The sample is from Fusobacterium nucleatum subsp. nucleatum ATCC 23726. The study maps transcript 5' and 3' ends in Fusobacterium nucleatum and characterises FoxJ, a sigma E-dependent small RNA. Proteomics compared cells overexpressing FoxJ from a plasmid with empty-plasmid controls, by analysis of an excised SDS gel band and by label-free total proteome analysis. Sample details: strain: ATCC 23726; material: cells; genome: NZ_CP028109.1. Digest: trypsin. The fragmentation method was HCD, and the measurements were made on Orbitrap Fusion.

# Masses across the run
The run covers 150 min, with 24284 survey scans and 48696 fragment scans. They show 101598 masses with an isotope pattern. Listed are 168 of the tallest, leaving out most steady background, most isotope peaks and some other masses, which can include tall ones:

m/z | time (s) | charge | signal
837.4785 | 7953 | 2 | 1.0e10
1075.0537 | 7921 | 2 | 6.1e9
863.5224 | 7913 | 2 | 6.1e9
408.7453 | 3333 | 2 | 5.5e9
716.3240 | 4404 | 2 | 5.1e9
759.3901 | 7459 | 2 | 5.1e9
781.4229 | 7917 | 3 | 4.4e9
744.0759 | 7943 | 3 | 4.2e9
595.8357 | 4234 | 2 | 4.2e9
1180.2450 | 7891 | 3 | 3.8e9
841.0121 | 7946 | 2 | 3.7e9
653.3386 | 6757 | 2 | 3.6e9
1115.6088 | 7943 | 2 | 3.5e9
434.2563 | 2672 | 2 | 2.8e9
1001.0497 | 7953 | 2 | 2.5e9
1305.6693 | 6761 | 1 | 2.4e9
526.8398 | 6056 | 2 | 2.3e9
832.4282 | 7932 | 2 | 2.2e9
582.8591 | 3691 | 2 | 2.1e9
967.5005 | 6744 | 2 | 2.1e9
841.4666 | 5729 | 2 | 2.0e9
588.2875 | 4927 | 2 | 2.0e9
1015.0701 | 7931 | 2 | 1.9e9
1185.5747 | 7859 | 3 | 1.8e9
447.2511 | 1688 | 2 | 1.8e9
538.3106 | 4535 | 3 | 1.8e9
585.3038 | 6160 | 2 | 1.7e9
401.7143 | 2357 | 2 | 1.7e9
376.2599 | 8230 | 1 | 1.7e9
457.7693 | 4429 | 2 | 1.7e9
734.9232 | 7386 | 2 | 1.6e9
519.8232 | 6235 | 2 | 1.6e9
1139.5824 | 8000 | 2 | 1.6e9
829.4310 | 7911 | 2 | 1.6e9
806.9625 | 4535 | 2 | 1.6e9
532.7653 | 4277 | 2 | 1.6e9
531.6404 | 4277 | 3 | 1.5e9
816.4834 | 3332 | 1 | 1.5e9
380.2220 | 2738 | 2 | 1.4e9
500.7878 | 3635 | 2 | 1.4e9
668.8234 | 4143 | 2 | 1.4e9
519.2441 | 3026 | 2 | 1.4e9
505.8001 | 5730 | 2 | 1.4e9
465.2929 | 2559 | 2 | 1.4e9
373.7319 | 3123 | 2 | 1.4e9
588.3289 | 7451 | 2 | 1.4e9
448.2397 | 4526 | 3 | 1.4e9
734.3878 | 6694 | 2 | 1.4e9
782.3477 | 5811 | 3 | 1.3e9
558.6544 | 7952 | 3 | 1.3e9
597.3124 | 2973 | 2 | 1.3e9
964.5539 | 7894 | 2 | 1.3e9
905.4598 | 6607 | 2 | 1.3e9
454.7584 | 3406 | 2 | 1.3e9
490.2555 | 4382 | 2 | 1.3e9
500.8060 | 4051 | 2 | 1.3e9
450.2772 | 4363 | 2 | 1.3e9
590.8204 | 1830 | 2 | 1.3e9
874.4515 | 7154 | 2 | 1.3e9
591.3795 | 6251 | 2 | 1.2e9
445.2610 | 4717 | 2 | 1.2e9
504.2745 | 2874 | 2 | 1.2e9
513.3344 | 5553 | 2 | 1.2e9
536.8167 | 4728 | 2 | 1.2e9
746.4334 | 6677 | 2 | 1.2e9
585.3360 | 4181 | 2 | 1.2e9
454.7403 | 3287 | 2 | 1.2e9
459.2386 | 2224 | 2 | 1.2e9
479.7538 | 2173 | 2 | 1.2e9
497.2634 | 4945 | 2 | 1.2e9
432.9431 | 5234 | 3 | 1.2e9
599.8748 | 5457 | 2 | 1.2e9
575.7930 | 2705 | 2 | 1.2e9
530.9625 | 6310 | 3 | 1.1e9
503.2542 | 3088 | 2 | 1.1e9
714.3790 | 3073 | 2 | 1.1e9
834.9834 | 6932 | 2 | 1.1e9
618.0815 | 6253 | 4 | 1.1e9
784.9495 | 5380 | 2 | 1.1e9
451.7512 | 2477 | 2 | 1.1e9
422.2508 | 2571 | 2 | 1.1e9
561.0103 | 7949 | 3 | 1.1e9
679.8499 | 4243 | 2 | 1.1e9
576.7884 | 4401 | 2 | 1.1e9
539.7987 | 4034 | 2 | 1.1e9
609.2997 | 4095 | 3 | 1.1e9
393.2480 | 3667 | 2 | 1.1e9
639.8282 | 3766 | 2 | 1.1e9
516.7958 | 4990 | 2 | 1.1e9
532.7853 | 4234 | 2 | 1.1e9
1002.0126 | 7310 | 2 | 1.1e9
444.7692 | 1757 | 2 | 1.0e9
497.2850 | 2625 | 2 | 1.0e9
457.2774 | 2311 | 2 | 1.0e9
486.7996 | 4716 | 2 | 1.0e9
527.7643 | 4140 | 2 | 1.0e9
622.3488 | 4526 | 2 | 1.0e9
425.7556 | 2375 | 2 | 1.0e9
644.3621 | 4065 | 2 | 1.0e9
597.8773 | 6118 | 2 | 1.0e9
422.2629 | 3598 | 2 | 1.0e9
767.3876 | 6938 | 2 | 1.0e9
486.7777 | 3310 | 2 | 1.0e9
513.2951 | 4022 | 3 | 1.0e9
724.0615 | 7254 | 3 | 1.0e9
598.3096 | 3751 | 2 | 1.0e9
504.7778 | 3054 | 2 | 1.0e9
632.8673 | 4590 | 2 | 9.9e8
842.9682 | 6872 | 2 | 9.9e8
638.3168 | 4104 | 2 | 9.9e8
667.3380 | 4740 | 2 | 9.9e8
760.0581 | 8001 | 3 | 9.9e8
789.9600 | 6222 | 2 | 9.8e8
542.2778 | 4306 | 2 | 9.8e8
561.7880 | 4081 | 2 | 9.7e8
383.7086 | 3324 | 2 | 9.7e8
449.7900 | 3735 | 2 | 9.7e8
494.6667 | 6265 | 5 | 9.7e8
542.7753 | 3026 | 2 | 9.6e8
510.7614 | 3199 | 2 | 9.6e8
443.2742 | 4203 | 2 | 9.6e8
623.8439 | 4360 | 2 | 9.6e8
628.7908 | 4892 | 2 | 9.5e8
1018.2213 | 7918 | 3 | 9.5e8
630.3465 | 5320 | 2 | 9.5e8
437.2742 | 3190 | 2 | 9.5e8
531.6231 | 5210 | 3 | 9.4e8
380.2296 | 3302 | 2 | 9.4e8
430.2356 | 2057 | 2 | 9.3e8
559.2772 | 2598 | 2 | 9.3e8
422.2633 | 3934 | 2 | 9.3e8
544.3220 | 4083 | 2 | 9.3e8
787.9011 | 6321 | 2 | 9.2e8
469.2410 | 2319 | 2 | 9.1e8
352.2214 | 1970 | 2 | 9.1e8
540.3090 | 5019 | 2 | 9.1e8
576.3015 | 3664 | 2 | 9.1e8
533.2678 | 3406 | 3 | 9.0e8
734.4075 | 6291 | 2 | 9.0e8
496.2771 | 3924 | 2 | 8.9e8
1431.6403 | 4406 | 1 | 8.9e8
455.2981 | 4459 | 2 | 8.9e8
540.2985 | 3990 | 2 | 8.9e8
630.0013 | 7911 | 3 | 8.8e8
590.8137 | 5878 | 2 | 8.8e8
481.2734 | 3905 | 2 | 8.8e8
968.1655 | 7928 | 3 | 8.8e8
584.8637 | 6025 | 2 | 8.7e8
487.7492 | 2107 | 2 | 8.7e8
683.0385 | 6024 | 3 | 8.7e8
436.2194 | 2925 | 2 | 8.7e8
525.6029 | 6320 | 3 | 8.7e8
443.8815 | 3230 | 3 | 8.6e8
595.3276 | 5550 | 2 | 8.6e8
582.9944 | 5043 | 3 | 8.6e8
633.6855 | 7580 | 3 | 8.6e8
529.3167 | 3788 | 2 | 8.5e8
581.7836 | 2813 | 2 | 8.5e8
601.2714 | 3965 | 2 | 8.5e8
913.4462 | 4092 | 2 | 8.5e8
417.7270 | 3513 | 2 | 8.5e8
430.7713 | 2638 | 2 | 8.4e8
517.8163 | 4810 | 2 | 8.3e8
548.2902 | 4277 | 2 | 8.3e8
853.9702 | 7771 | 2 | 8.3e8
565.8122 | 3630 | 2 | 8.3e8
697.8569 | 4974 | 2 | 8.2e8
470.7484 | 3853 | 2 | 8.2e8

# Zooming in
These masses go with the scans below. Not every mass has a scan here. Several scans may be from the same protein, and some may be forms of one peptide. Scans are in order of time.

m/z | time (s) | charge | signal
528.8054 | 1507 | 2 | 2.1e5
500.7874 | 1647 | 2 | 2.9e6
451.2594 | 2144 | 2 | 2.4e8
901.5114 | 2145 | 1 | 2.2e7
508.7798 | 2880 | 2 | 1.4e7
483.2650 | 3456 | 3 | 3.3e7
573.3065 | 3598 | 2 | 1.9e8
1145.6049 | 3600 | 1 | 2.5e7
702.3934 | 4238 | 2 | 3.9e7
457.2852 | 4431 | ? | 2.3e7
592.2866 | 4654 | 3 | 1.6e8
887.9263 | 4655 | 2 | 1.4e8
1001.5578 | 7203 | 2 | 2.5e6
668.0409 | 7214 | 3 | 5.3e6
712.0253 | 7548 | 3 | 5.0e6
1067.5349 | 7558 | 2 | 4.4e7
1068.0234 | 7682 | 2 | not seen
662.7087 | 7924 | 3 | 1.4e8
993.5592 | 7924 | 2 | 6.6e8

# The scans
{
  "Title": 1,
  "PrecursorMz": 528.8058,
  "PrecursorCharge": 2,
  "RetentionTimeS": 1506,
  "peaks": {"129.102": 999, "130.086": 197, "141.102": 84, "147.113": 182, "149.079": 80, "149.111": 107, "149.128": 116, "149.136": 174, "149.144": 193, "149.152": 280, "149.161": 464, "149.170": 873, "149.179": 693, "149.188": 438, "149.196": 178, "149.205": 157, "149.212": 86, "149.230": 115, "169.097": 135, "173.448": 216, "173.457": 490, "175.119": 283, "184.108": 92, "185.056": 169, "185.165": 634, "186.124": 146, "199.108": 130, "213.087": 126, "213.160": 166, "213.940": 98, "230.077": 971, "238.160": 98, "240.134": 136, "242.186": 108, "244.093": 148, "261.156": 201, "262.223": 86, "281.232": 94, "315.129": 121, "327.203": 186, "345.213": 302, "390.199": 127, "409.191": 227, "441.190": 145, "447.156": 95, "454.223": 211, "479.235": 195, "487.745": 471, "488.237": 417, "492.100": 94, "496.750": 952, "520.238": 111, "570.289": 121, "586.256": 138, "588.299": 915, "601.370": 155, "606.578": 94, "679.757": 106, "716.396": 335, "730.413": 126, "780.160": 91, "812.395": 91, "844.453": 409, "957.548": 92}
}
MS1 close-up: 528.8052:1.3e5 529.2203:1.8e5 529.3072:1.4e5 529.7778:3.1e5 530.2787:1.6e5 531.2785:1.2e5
Assigned peaks:
147.113	y1
345.213	y3
601.370	y5
730.413	y6
844.453	y7
957.548	y8
213.160	b2
327.203	b3
129.102	y1-H2O
130.086	y1-NH3
185.165	a2
Best hit: VLNEAK[+57.0215]PTK
Est. probability: 75%

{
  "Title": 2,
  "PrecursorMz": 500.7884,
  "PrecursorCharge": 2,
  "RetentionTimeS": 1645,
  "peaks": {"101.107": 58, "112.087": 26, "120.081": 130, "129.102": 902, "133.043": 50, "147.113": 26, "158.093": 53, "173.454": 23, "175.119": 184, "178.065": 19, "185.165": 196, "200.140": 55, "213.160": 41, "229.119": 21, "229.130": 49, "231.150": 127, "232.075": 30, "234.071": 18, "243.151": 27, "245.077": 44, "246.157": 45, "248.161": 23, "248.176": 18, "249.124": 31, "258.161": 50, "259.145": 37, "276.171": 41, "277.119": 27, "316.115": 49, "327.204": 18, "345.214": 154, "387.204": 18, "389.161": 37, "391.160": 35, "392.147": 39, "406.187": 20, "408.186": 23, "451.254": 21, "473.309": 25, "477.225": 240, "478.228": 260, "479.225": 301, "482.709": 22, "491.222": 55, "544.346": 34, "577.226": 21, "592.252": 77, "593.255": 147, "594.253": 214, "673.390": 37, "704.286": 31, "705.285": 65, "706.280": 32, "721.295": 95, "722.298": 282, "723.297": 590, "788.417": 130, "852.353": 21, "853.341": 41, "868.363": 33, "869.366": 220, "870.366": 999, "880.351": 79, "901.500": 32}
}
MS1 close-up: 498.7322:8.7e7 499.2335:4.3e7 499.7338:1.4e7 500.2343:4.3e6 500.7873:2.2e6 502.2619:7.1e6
Assigned peaks:
147.113	y1
248.161	y2
345.214	y3
473.309	y4
544.346	y5
673.390	y6
788.417	y7
901.500	y8
451.254	y8^2
213.160	b2
129.102	y1-H2O
327.204	y3-H2O
185.165	a2
101.107	immonium K
Best hit: VLN[+0.9840]EAKPTK
Est. probability: 90%

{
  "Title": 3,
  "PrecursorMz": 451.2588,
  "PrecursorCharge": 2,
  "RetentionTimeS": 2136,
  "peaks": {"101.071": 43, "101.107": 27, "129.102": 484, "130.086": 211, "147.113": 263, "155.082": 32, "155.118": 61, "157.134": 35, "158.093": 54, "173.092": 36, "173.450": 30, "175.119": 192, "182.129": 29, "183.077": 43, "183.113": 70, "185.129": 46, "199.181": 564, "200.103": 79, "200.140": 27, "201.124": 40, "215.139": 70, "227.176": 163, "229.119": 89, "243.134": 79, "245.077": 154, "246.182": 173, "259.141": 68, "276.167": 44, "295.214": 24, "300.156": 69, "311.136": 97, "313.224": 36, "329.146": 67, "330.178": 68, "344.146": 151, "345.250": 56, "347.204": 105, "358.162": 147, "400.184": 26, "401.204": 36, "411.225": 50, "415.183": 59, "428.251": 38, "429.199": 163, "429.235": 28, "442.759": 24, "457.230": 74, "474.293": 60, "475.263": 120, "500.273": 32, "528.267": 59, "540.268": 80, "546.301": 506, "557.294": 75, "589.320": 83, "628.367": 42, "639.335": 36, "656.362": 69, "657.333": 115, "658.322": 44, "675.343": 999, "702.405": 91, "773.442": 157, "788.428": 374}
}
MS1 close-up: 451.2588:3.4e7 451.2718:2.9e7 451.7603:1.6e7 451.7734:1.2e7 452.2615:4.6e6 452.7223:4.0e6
Assigned peaks:
175.119	y1
276.167	y2
347.204	y3
475.263	y4
546.301	y5
675.343	y6
788.428	y7
227.176	b2
158.093	y1-NH3
259.141	y2-NH3
330.178	y3-NH3
657.333	y6-H2O
658.322	y6-NH3
199.181	a2
155.082	internal-AT-H2O
173.092	internal-AT
200.103	internal-AQ
215.139	internal-LE-CO
243.134	internal-LE
311.136	internal-EAQ-H2O
329.146	internal-EAQ
400.184	internal-EAQA
101.071	immonium Q
Best hit: ILEAQATR
Est. probability: 99%

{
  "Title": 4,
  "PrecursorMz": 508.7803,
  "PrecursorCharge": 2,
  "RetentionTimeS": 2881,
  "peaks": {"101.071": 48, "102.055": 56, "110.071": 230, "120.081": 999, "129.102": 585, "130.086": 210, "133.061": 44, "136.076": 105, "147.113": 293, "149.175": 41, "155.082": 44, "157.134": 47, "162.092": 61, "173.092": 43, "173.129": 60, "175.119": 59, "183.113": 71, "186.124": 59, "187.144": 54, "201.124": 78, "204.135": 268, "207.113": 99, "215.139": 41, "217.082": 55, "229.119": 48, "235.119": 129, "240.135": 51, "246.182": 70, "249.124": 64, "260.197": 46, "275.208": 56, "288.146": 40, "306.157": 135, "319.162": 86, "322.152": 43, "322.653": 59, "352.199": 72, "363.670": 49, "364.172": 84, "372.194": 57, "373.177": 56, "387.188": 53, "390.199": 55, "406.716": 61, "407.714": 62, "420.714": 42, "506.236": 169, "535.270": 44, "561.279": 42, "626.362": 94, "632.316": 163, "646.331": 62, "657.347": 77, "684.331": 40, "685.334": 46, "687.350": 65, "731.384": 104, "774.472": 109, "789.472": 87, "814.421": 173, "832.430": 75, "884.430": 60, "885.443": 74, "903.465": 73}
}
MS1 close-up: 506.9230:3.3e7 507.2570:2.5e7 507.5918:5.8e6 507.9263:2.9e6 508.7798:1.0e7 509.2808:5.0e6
Assigned peaks: -
Best hit: not identified

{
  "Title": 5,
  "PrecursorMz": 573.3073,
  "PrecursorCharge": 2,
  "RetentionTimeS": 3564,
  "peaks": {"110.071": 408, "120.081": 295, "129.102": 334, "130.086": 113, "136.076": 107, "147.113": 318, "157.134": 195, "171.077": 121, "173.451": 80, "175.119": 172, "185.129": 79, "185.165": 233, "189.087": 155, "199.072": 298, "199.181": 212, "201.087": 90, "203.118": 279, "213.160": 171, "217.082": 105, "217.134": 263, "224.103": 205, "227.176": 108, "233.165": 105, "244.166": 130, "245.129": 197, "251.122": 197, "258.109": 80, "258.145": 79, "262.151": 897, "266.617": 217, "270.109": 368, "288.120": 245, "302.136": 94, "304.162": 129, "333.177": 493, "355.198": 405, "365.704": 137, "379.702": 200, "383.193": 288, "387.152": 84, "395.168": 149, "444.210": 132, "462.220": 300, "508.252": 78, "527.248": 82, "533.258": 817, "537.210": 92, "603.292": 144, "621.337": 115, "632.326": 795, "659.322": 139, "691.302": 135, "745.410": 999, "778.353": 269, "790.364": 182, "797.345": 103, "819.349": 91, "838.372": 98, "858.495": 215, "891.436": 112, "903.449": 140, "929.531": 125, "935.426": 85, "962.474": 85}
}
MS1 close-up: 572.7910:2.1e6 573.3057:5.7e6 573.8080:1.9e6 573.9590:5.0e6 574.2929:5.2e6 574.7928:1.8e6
Assigned peaks:
147.113	y1
333.177	y3
462.220	y4
533.258	y5
632.326	y6
745.410	y7
858.495	y8
929.531	y9
217.082	b2
288.120	b3
129.102	y1-H2O
130.086	y1-NH3
258.145	y2-H2O
444.210	y4-H2O
199.072	b2-H2O
270.109	b3-H2O
383.193	b4-H2O
189.087	a2
157.134	internal-AI-CO
185.129	internal-AI
185.165	internal-LV-CO
201.087	internal-AE
213.160	internal-LV
258.109	internal-AEG
387.152	internal-AEGE
Best hit: ESAILVAEGEK
Est. probability: 99%
Likely co-fragmented peptide: ILHDAAHAIGAIC[+57.0215]DSR [z=3] - y1 175.119, b2 227.176, y2 262.151, y4 537.210, b6 621.337, y7 778.353, y8 891.436, y9 962.474

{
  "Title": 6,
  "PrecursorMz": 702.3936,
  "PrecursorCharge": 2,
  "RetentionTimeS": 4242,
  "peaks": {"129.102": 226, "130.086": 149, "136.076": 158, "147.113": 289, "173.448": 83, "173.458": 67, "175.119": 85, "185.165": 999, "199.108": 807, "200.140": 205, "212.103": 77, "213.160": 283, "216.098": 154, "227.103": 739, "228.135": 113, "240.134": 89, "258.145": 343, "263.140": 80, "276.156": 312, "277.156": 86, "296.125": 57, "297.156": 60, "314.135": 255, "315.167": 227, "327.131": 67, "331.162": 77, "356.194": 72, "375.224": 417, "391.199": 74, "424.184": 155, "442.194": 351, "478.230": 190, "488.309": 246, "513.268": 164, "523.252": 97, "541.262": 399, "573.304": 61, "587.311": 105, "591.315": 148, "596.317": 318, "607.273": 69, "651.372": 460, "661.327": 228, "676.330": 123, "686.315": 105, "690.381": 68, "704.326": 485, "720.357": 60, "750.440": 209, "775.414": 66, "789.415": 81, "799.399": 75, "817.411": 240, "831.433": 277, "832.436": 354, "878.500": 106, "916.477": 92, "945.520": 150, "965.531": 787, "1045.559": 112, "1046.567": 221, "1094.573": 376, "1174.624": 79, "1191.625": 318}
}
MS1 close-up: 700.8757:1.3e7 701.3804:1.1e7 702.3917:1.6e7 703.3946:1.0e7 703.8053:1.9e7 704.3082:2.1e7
Assigned peaks:
147.113	y1
276.156	y2
375.224	y3
488.309	y4
651.372	y5
750.440	y6
878.500	y7
965.531	y8
1094.573	y9
1191.625	y10
596.317	y10^2
213.160	b2
916.477	b8
129.102	y1-H2O
130.086	y1-NH3
258.145	y2-H2O
587.311	y10-H2O^2
185.165	a2
199.108	internal-PE-CO
216.098	internal-SQ
227.103	internal-PE
263.140	internal-VY
277.156	internal-YI
296.125	internal-PES-H2O
297.156	internal-SQV-H2O
314.135	internal-PES
315.167	internal-SQV
391.199	internal-QVY
442.194	internal-PESQ
478.230	internal-SQVY
541.262	internal-PESQV
704.326	internal-PESQVY
136.076	immonium Y
Best hit: IVPESQVYIVEK
Est. probability: 99%
Likely co-fragmented peptide: NLQTLGIGGGEVSR [z=2] - y1 175.119, b2 228.135, b3 356.194, y7 661.327, y9 831.433, y11 1045.559

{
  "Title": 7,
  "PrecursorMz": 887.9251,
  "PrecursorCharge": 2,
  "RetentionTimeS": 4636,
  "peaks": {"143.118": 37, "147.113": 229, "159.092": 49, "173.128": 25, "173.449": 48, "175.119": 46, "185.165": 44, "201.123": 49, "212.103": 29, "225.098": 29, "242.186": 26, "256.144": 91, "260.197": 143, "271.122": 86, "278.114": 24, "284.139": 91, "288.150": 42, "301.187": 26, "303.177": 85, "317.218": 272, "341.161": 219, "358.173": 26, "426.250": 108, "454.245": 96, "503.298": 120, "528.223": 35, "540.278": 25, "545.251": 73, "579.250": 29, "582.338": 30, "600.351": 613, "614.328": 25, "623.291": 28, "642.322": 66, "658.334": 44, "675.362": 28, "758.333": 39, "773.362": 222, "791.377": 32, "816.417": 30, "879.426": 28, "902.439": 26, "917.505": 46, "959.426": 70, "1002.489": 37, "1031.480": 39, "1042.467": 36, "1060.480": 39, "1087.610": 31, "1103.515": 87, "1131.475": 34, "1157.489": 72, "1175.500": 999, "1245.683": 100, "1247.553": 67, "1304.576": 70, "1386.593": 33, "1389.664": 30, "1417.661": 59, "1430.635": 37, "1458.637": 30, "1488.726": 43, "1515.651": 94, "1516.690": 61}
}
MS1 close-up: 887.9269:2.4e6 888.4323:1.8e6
Assigned peaks:
147.113	y1
260.197	y2
317.218	y3
503.298	y4
600.351	y5
1002.489	y9
288.150	b2
545.251	b4
658.334	b5
773.362	b6
959.426	b8
1060.480	b9
1175.500	b10
1458.637	b12
1515.651	b13
758.333	b13^2
242.186	y2-H2O
271.122	b2-NH3
528.223	b4-NH3
1042.467	b9-H2O
1157.489	b10-H2O
579.250	b10-H2O^2
1430.635	a12
256.144	internal-PW-CO
284.139	internal-PW
341.161	internal-PWG
454.245	internal-PWGI
159.092	immonium W
Best hit: MRQELDDATDPWGIK
Est. probability: 99%

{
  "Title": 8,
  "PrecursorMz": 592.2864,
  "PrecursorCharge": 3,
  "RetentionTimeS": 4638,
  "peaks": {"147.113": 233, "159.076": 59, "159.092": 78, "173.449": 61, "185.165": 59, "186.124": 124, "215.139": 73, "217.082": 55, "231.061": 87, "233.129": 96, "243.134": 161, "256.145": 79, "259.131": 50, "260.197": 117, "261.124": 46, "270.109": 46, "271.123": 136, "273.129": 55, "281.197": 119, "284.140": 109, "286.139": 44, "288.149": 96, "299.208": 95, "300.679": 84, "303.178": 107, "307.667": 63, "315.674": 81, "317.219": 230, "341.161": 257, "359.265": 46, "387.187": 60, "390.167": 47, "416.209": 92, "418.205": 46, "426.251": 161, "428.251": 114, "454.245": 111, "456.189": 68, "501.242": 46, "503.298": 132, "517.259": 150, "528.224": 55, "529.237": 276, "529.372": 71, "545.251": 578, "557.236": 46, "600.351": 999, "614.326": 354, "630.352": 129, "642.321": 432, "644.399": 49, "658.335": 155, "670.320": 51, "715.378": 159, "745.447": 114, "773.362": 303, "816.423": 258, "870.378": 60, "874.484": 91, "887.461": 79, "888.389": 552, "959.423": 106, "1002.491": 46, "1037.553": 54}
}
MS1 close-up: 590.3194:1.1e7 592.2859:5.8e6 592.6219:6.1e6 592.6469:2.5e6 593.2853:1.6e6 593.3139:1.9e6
Same neutral mass as scan 7, in a different charge state and at about the same time. Recurring here: that scan's b6, b8, y1, y2, y3, y4, y5 and y9.
Assigned peaks:
147.113	y1
260.197	y2
317.219	y3
503.298	y4
600.351	y5
300.679	y5^2
715.378	y6
816.423	y7
887.461	y8
1002.491	y9
288.149	b2
416.209	b3
545.251	b4
273.129	b4^2
658.335	b5
773.362	b6
387.187	b6^2
888.389	b7
959.423	b8
299.208	y3-H2O
271.123	b2-NH3
528.224	b4-NH3
870.378	b7-H2O
517.259	a4
215.139	internal-EL-CO
217.082	internal-TD
231.061	internal-DD
243.134	internal-EL
256.145	internal-PW-CO
284.140	internal-PW
341.161	internal-PWG
454.245	internal-PWGI
456.189	internal-DPWG
159.092	immonium W
Best hit: MRQELDDATDPWGIK
Est. probability: 99%

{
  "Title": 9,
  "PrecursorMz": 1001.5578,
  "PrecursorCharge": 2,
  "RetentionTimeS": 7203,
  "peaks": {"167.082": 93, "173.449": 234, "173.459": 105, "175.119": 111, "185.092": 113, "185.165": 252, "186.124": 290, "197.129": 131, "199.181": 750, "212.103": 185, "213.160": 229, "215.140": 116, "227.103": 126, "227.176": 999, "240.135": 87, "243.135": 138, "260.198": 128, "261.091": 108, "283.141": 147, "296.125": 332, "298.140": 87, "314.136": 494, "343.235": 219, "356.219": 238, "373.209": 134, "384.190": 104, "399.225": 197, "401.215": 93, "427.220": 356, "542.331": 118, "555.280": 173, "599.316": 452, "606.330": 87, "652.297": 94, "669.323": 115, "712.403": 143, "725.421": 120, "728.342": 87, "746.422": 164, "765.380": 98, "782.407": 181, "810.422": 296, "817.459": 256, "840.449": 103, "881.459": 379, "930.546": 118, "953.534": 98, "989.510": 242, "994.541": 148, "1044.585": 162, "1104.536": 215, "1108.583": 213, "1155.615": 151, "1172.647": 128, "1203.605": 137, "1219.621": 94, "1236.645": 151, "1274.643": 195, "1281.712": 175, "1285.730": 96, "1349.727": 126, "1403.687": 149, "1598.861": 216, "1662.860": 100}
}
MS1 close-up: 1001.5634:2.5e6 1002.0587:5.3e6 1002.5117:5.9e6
Assigned peaks:
260.198	y2
606.330	y5
810.422	y7
881.459	y8
994.541	y9
1108.583	y10
1236.645	y11
1349.727	y12
1662.860	y15
227.176	b2
542.331	y5-CH4SO
746.422	y7-CH4SO
817.459	y8-CH4SO
930.546	y9-CH4SO
1044.585	y10-CH4SO
1172.647	y11-CH4SO
1219.621	y11-NH3
1285.730	y12-CH4SO
1598.861	y15-CH4SO
199.181	a2
296.125	internal-PSE-H2O
314.136	internal-PSE
427.220	internal-IPSE
555.280	internal-PSEIQ
669.323	internal-PSEIQN
Best hit: ILIPSEIQNLAGFM[+15.9949]QAIK
Est. probability: 99%

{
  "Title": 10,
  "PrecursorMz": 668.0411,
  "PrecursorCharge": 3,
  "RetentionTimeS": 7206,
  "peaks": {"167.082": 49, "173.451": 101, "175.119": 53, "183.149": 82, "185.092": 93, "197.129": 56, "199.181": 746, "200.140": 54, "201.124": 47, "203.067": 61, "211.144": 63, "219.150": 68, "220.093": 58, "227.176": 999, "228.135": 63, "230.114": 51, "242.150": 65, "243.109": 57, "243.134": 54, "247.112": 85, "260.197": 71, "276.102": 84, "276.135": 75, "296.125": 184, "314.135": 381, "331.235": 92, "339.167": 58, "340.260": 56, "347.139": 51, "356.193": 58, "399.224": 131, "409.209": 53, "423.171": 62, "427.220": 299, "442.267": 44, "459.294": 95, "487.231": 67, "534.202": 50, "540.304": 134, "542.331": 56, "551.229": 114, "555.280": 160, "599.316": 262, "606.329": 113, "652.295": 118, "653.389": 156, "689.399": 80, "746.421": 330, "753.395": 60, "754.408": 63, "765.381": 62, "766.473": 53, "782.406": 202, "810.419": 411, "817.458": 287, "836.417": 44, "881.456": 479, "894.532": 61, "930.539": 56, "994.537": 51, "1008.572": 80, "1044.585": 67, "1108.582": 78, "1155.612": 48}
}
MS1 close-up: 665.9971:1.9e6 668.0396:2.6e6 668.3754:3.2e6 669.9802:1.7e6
The same neutral mass as scan 9, at another charge and at about the same time. Shared peaks include that scan's b2, y2, y5, y7, y8, y9 and y10.
Assigned peaks:
260.197	y2
331.235	y3
459.294	y4
606.329	y5
753.395	y6
810.419	y7
881.456	y8
994.537	y9
1108.582	y10
227.176	b2
340.260	b3
653.389	b6
766.473	b7
894.532	b8
1008.572	b9
442.267	y4-NH3
542.331	y5-CH4SO
689.399	y6-CH4SO
746.421	y7-CH4SO
817.458	y8-CH4SO
930.539	y9-CH4SO
1044.585	y10-CH4SO
199.181	a2
167.082	internal-PS-H2O
183.149	internal-IP-CO
185.092	internal-PS
200.140	internal-NL-CO
211.144	internal-IP
228.135	internal-NL
242.150	internal-IQ
243.109	internal-QN
243.134	internal-EI
276.102	internal-M[+15.9949]Q
276.135	internal-AGF
296.125	internal-PSE-H2O
314.135	internal-PSE
347.139	internal-M[+15.9949]QA
356.193	internal-IQN
423.171	internal-FM[+15.9949]Q
427.220	internal-IPSE
555.280	internal-PSEIQ
Best hit: ILIPSEIQNLAGFM[+15.9949]QAIK
Est. probability: 99%

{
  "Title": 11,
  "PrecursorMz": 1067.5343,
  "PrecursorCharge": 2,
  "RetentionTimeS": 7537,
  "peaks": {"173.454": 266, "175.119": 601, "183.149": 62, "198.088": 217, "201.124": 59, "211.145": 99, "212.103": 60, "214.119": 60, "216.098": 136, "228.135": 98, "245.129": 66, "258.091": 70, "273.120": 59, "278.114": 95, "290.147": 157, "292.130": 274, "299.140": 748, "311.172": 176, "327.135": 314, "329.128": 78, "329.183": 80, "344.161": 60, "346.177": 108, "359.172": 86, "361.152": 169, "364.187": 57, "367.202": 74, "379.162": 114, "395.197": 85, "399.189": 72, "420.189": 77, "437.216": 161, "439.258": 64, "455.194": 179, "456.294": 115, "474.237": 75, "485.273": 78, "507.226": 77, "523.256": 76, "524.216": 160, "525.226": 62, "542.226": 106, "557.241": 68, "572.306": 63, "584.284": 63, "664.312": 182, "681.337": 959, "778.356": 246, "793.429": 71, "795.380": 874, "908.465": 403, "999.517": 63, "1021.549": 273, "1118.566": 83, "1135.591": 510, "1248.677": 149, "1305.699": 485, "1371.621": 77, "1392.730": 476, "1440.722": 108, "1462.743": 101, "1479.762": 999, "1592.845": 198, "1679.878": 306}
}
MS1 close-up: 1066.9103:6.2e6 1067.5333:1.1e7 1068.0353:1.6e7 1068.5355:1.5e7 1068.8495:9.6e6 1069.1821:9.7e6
Assigned peaks:
175.119	y1
290.147	y2
437.216	y3
584.284	y4
681.337	y5
795.380	y6
908.465	y7
1021.549	y8
1135.591	y9
1248.677	y10
1305.699	y11
1392.730	y12
1479.762	y13
1592.845	y14
1679.878	y15
327.135	b2
455.194	b3
542.226	b4
273.120	y2-NH3
420.189	y3-NH3
664.312	y5-NH3
778.356	y6-NH3
1118.566	y9-NH3
1462.743	y13-NH3
524.216	b4-H2O
299.140	a2
198.088	internal-QS-H2O
201.124	internal-SL
212.103	internal-NP
216.098	internal-QS
228.135	internal-LN
245.129	internal-PF
292.130	internal-YQ
311.172	internal-QSL-H2O
329.183	internal-QSL
359.172	internal-NPF
361.152	internal-YQS-H2O
379.162	internal-YQS
507.226	internal-PFFD
Best hit: YYQSLSSGLNLINPFFDR
Est. probability: 99%

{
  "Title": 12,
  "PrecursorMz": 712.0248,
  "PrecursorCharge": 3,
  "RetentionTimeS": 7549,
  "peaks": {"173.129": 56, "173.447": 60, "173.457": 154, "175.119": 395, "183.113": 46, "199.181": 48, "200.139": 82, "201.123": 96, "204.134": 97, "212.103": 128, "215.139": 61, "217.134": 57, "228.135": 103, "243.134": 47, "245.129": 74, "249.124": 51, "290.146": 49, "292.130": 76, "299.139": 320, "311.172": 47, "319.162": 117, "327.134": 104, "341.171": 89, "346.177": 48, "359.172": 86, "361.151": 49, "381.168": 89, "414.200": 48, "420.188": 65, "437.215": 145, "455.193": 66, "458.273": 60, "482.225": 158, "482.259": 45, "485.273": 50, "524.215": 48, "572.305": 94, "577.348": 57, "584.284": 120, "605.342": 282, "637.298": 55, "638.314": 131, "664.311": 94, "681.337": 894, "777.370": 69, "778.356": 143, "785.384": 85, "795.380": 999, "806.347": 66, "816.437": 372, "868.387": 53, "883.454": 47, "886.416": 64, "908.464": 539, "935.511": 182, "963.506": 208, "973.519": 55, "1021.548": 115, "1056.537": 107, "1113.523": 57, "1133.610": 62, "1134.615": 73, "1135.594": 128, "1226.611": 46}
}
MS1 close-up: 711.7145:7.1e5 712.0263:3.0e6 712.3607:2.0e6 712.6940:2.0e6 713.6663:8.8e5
The same neutral mass as scan 11, in a different charge state and at about the same time. The peaks in common include scan 11's y2, y3, y4, y5, y6, y7, y8 and y9.
Assigned peaks:
175.119	y1
290.146	y2
437.215	y3
584.284	y4
681.337	y5
341.171	y5^2
795.380	y6
908.464	y7
1021.548	y8
1135.594	y9
327.134	b2
455.193	b3
1113.523	b10
1226.611	b11
420.188	y3-NH3
664.311	y5-NH3
777.370	y6-H2O
778.356	y6-NH3
524.215	b4-H2O
637.298	b5-H2O
868.387	b8-H2O
299.139	a2
173.129	internal-SL-CO
183.113	internal-SL-H2O
200.139	internal-LN-CO
201.123	internal-SL
212.103	internal-NP
217.134	internal-PF-CO
228.135	internal-LN
245.129	internal-PF
292.130	internal-YQ
359.172	internal-NPF
Best hit: YYQSLSSGLNLINPFFDR
Est. probability: 99%

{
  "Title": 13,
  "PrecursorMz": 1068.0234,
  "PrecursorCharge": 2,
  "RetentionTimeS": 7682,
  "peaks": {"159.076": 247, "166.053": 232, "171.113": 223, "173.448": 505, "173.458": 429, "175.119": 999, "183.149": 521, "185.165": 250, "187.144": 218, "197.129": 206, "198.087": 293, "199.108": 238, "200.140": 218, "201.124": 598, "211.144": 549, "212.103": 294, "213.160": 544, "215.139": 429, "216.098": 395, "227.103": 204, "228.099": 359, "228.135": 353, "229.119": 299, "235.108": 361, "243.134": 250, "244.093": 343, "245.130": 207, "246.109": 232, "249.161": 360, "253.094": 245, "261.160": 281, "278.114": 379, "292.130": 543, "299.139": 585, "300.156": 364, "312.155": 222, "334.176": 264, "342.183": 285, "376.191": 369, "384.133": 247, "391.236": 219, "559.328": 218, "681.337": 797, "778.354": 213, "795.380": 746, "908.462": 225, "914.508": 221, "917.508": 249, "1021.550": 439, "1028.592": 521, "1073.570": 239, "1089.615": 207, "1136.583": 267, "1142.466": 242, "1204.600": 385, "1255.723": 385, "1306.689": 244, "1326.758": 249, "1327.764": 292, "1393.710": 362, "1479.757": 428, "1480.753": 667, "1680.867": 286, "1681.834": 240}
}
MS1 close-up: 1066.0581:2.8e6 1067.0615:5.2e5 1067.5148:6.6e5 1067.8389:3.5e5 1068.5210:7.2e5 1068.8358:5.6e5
Compared with scan 11, this peptide measures about 0.98 Da heavier. Shared peaks include that scan's y1, y5, y6, y7 and y8. Shifted by that mass: scan 11's y9 to 1136.583, y11 to 1306.689, y12 to 1393.710, y13 to 1480.753, y15 to 1680.867.
Assigned peaks:
175.119	y1
681.337	y5
795.380	y6
908.462	y7
1021.550	y8
1136.583	y9
1306.689	y11
1393.710	y12
1480.753	y13
1680.867	y15
778.354	y6-NH3
1681.834	b15-NH3
299.139	a2
Best hit: YYQSLSSGLN[+0.9840]LINPFFDR
Est. probability: 98%

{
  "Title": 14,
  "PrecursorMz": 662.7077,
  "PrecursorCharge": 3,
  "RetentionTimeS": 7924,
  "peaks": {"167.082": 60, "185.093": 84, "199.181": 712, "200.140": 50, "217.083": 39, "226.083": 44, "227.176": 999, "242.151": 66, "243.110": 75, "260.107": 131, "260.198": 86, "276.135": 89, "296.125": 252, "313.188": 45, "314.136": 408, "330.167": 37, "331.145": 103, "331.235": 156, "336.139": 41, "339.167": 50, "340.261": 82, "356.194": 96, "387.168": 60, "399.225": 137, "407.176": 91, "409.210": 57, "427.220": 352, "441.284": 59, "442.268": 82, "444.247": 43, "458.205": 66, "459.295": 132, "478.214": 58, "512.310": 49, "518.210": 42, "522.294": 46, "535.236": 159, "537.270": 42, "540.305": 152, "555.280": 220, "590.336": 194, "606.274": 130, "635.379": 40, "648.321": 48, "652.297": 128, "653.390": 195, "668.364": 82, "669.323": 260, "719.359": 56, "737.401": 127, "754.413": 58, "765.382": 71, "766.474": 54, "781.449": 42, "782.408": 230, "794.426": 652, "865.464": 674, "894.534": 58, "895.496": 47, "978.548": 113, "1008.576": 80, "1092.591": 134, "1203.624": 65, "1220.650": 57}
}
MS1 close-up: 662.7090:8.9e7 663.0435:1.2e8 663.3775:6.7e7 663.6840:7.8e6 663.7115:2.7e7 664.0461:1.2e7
Against scan 9, this peptide measures about 16.00 Da lighter. The peaks in common include that scan's b2 and y2. Moved by the same mass: scan 9's y5 to 590.336, y7 to 794.426, y8 to 865.464, y9 to 978.548, y10 to 1092.591.
Assigned peaks:
260.198	y2
331.235	y3
459.295	y4
590.336	y5
737.401	y6
794.426	y7
865.464	y8
978.548	y9
1092.591	y10
1220.650	y11
227.176	b2
340.261	b3
653.390	b6
766.474	b7
894.534	b8
1008.576	b9
441.284	y4-H2O
442.268	y4-NH3
1203.624	y11-NH3
635.379	b6-H2O
199.181	a2
167.082	internal-PS-H2O
185.093	internal-PS
217.083	internal-SE
242.151	internal-IQ
243.110	internal-QN
260.107	internal-MQ
276.135	internal-AGF
296.125	internal-PSE-H2O
313.188	internal-QAI
314.136	internal-PSE
330.167	internal-SEI
331.145	internal-MQA
336.139	internal-GFM
356.194	internal-IQN
407.176	internal-FMQ
427.220	internal-IPSE
478.214	internal-FMQA
555.280	internal-PSEIQ
669.323	internal-PSEIQN
Best hit: ILIPSEIQNLAGFMQAIK
Est. probability: 99%

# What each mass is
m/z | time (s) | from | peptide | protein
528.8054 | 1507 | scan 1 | VLNEAK[+57.0215]PTK (uncertain) | SPFH/Band 7/PHB domain protein (D5REM7), if the peptide is right
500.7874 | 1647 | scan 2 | VLN[+0.9840]EAKPTK | SPFH/Band 7/PHB domain protein (D5REM7)
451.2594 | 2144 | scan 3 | ILEAQATR | SPFH/Band 7/PHB domain protein (D5REM7)
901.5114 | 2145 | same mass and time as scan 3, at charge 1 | ILEAQATR | SPFH/Band 7/PHB domain protein (D5REM7)
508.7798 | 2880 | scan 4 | unknown | -
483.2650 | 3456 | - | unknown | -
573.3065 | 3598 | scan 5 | ESAILVAEGEK | SPFH/Band 7/PHB domain protein (D5REM7)
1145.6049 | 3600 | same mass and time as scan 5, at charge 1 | ESAILVAEGEK | SPFH/Band 7/PHB domain protein (D5REM7)
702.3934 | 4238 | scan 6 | IVPESQVYIVEK | SPFH/Band 7/PHB domain protein (D5REM7)
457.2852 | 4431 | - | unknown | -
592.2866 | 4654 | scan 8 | MRQELDDATDPWGIK | SPFH/Band 7/PHB domain protein (D5REM7)
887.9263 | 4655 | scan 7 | MRQELDDATDPWGIK | SPFH/Band 7/PHB domain protein (D5REM7)
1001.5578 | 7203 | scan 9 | ILIPSEIQNLAGFM[+15.9949]QAIK | SPFH/Band 7/PHB domain protein (D5REM7)
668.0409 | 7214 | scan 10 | ILIPSEIQNLAGFM[+15.9949]QAIK | SPFH/Band 7/PHB domain protein (D5REM7)
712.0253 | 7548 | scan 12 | YYQSLSSGLNLINPFFDR | SPFH/Band 7/PHB domain protein (D5REM7)
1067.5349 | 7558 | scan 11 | YYQSLSSGLNLINPFFDR | SPFH/Band 7/PHB domain protein (D5REM7)
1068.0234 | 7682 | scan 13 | YYQSLSSGLN[+0.9840]LINPFFDR | SPFH/Band 7/PHB domain protein (D5REM7)
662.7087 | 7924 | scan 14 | ILIPSEIQNLAGFMQAIK | SPFH/Band 7/PHB domain protein (D5REM7)
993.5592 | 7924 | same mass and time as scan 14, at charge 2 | ILIPSEIQNLAGFMQAIK | SPFH/Band 7/PHB domain protein (D5REM7)

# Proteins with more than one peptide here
- Scans 2, 3, 5, 6, 7, 8, 9, 10, 11, 12, 13 and 14: 7 peptides of SPFH/Band 7/PHB domain protein (HMPREF0397_1662, D5REM7). These scans cover residues 24-35, 39-56, 141-155, 188-206, 244-252 and 274-291 of its 294 residues. Scan 1 may belong here too.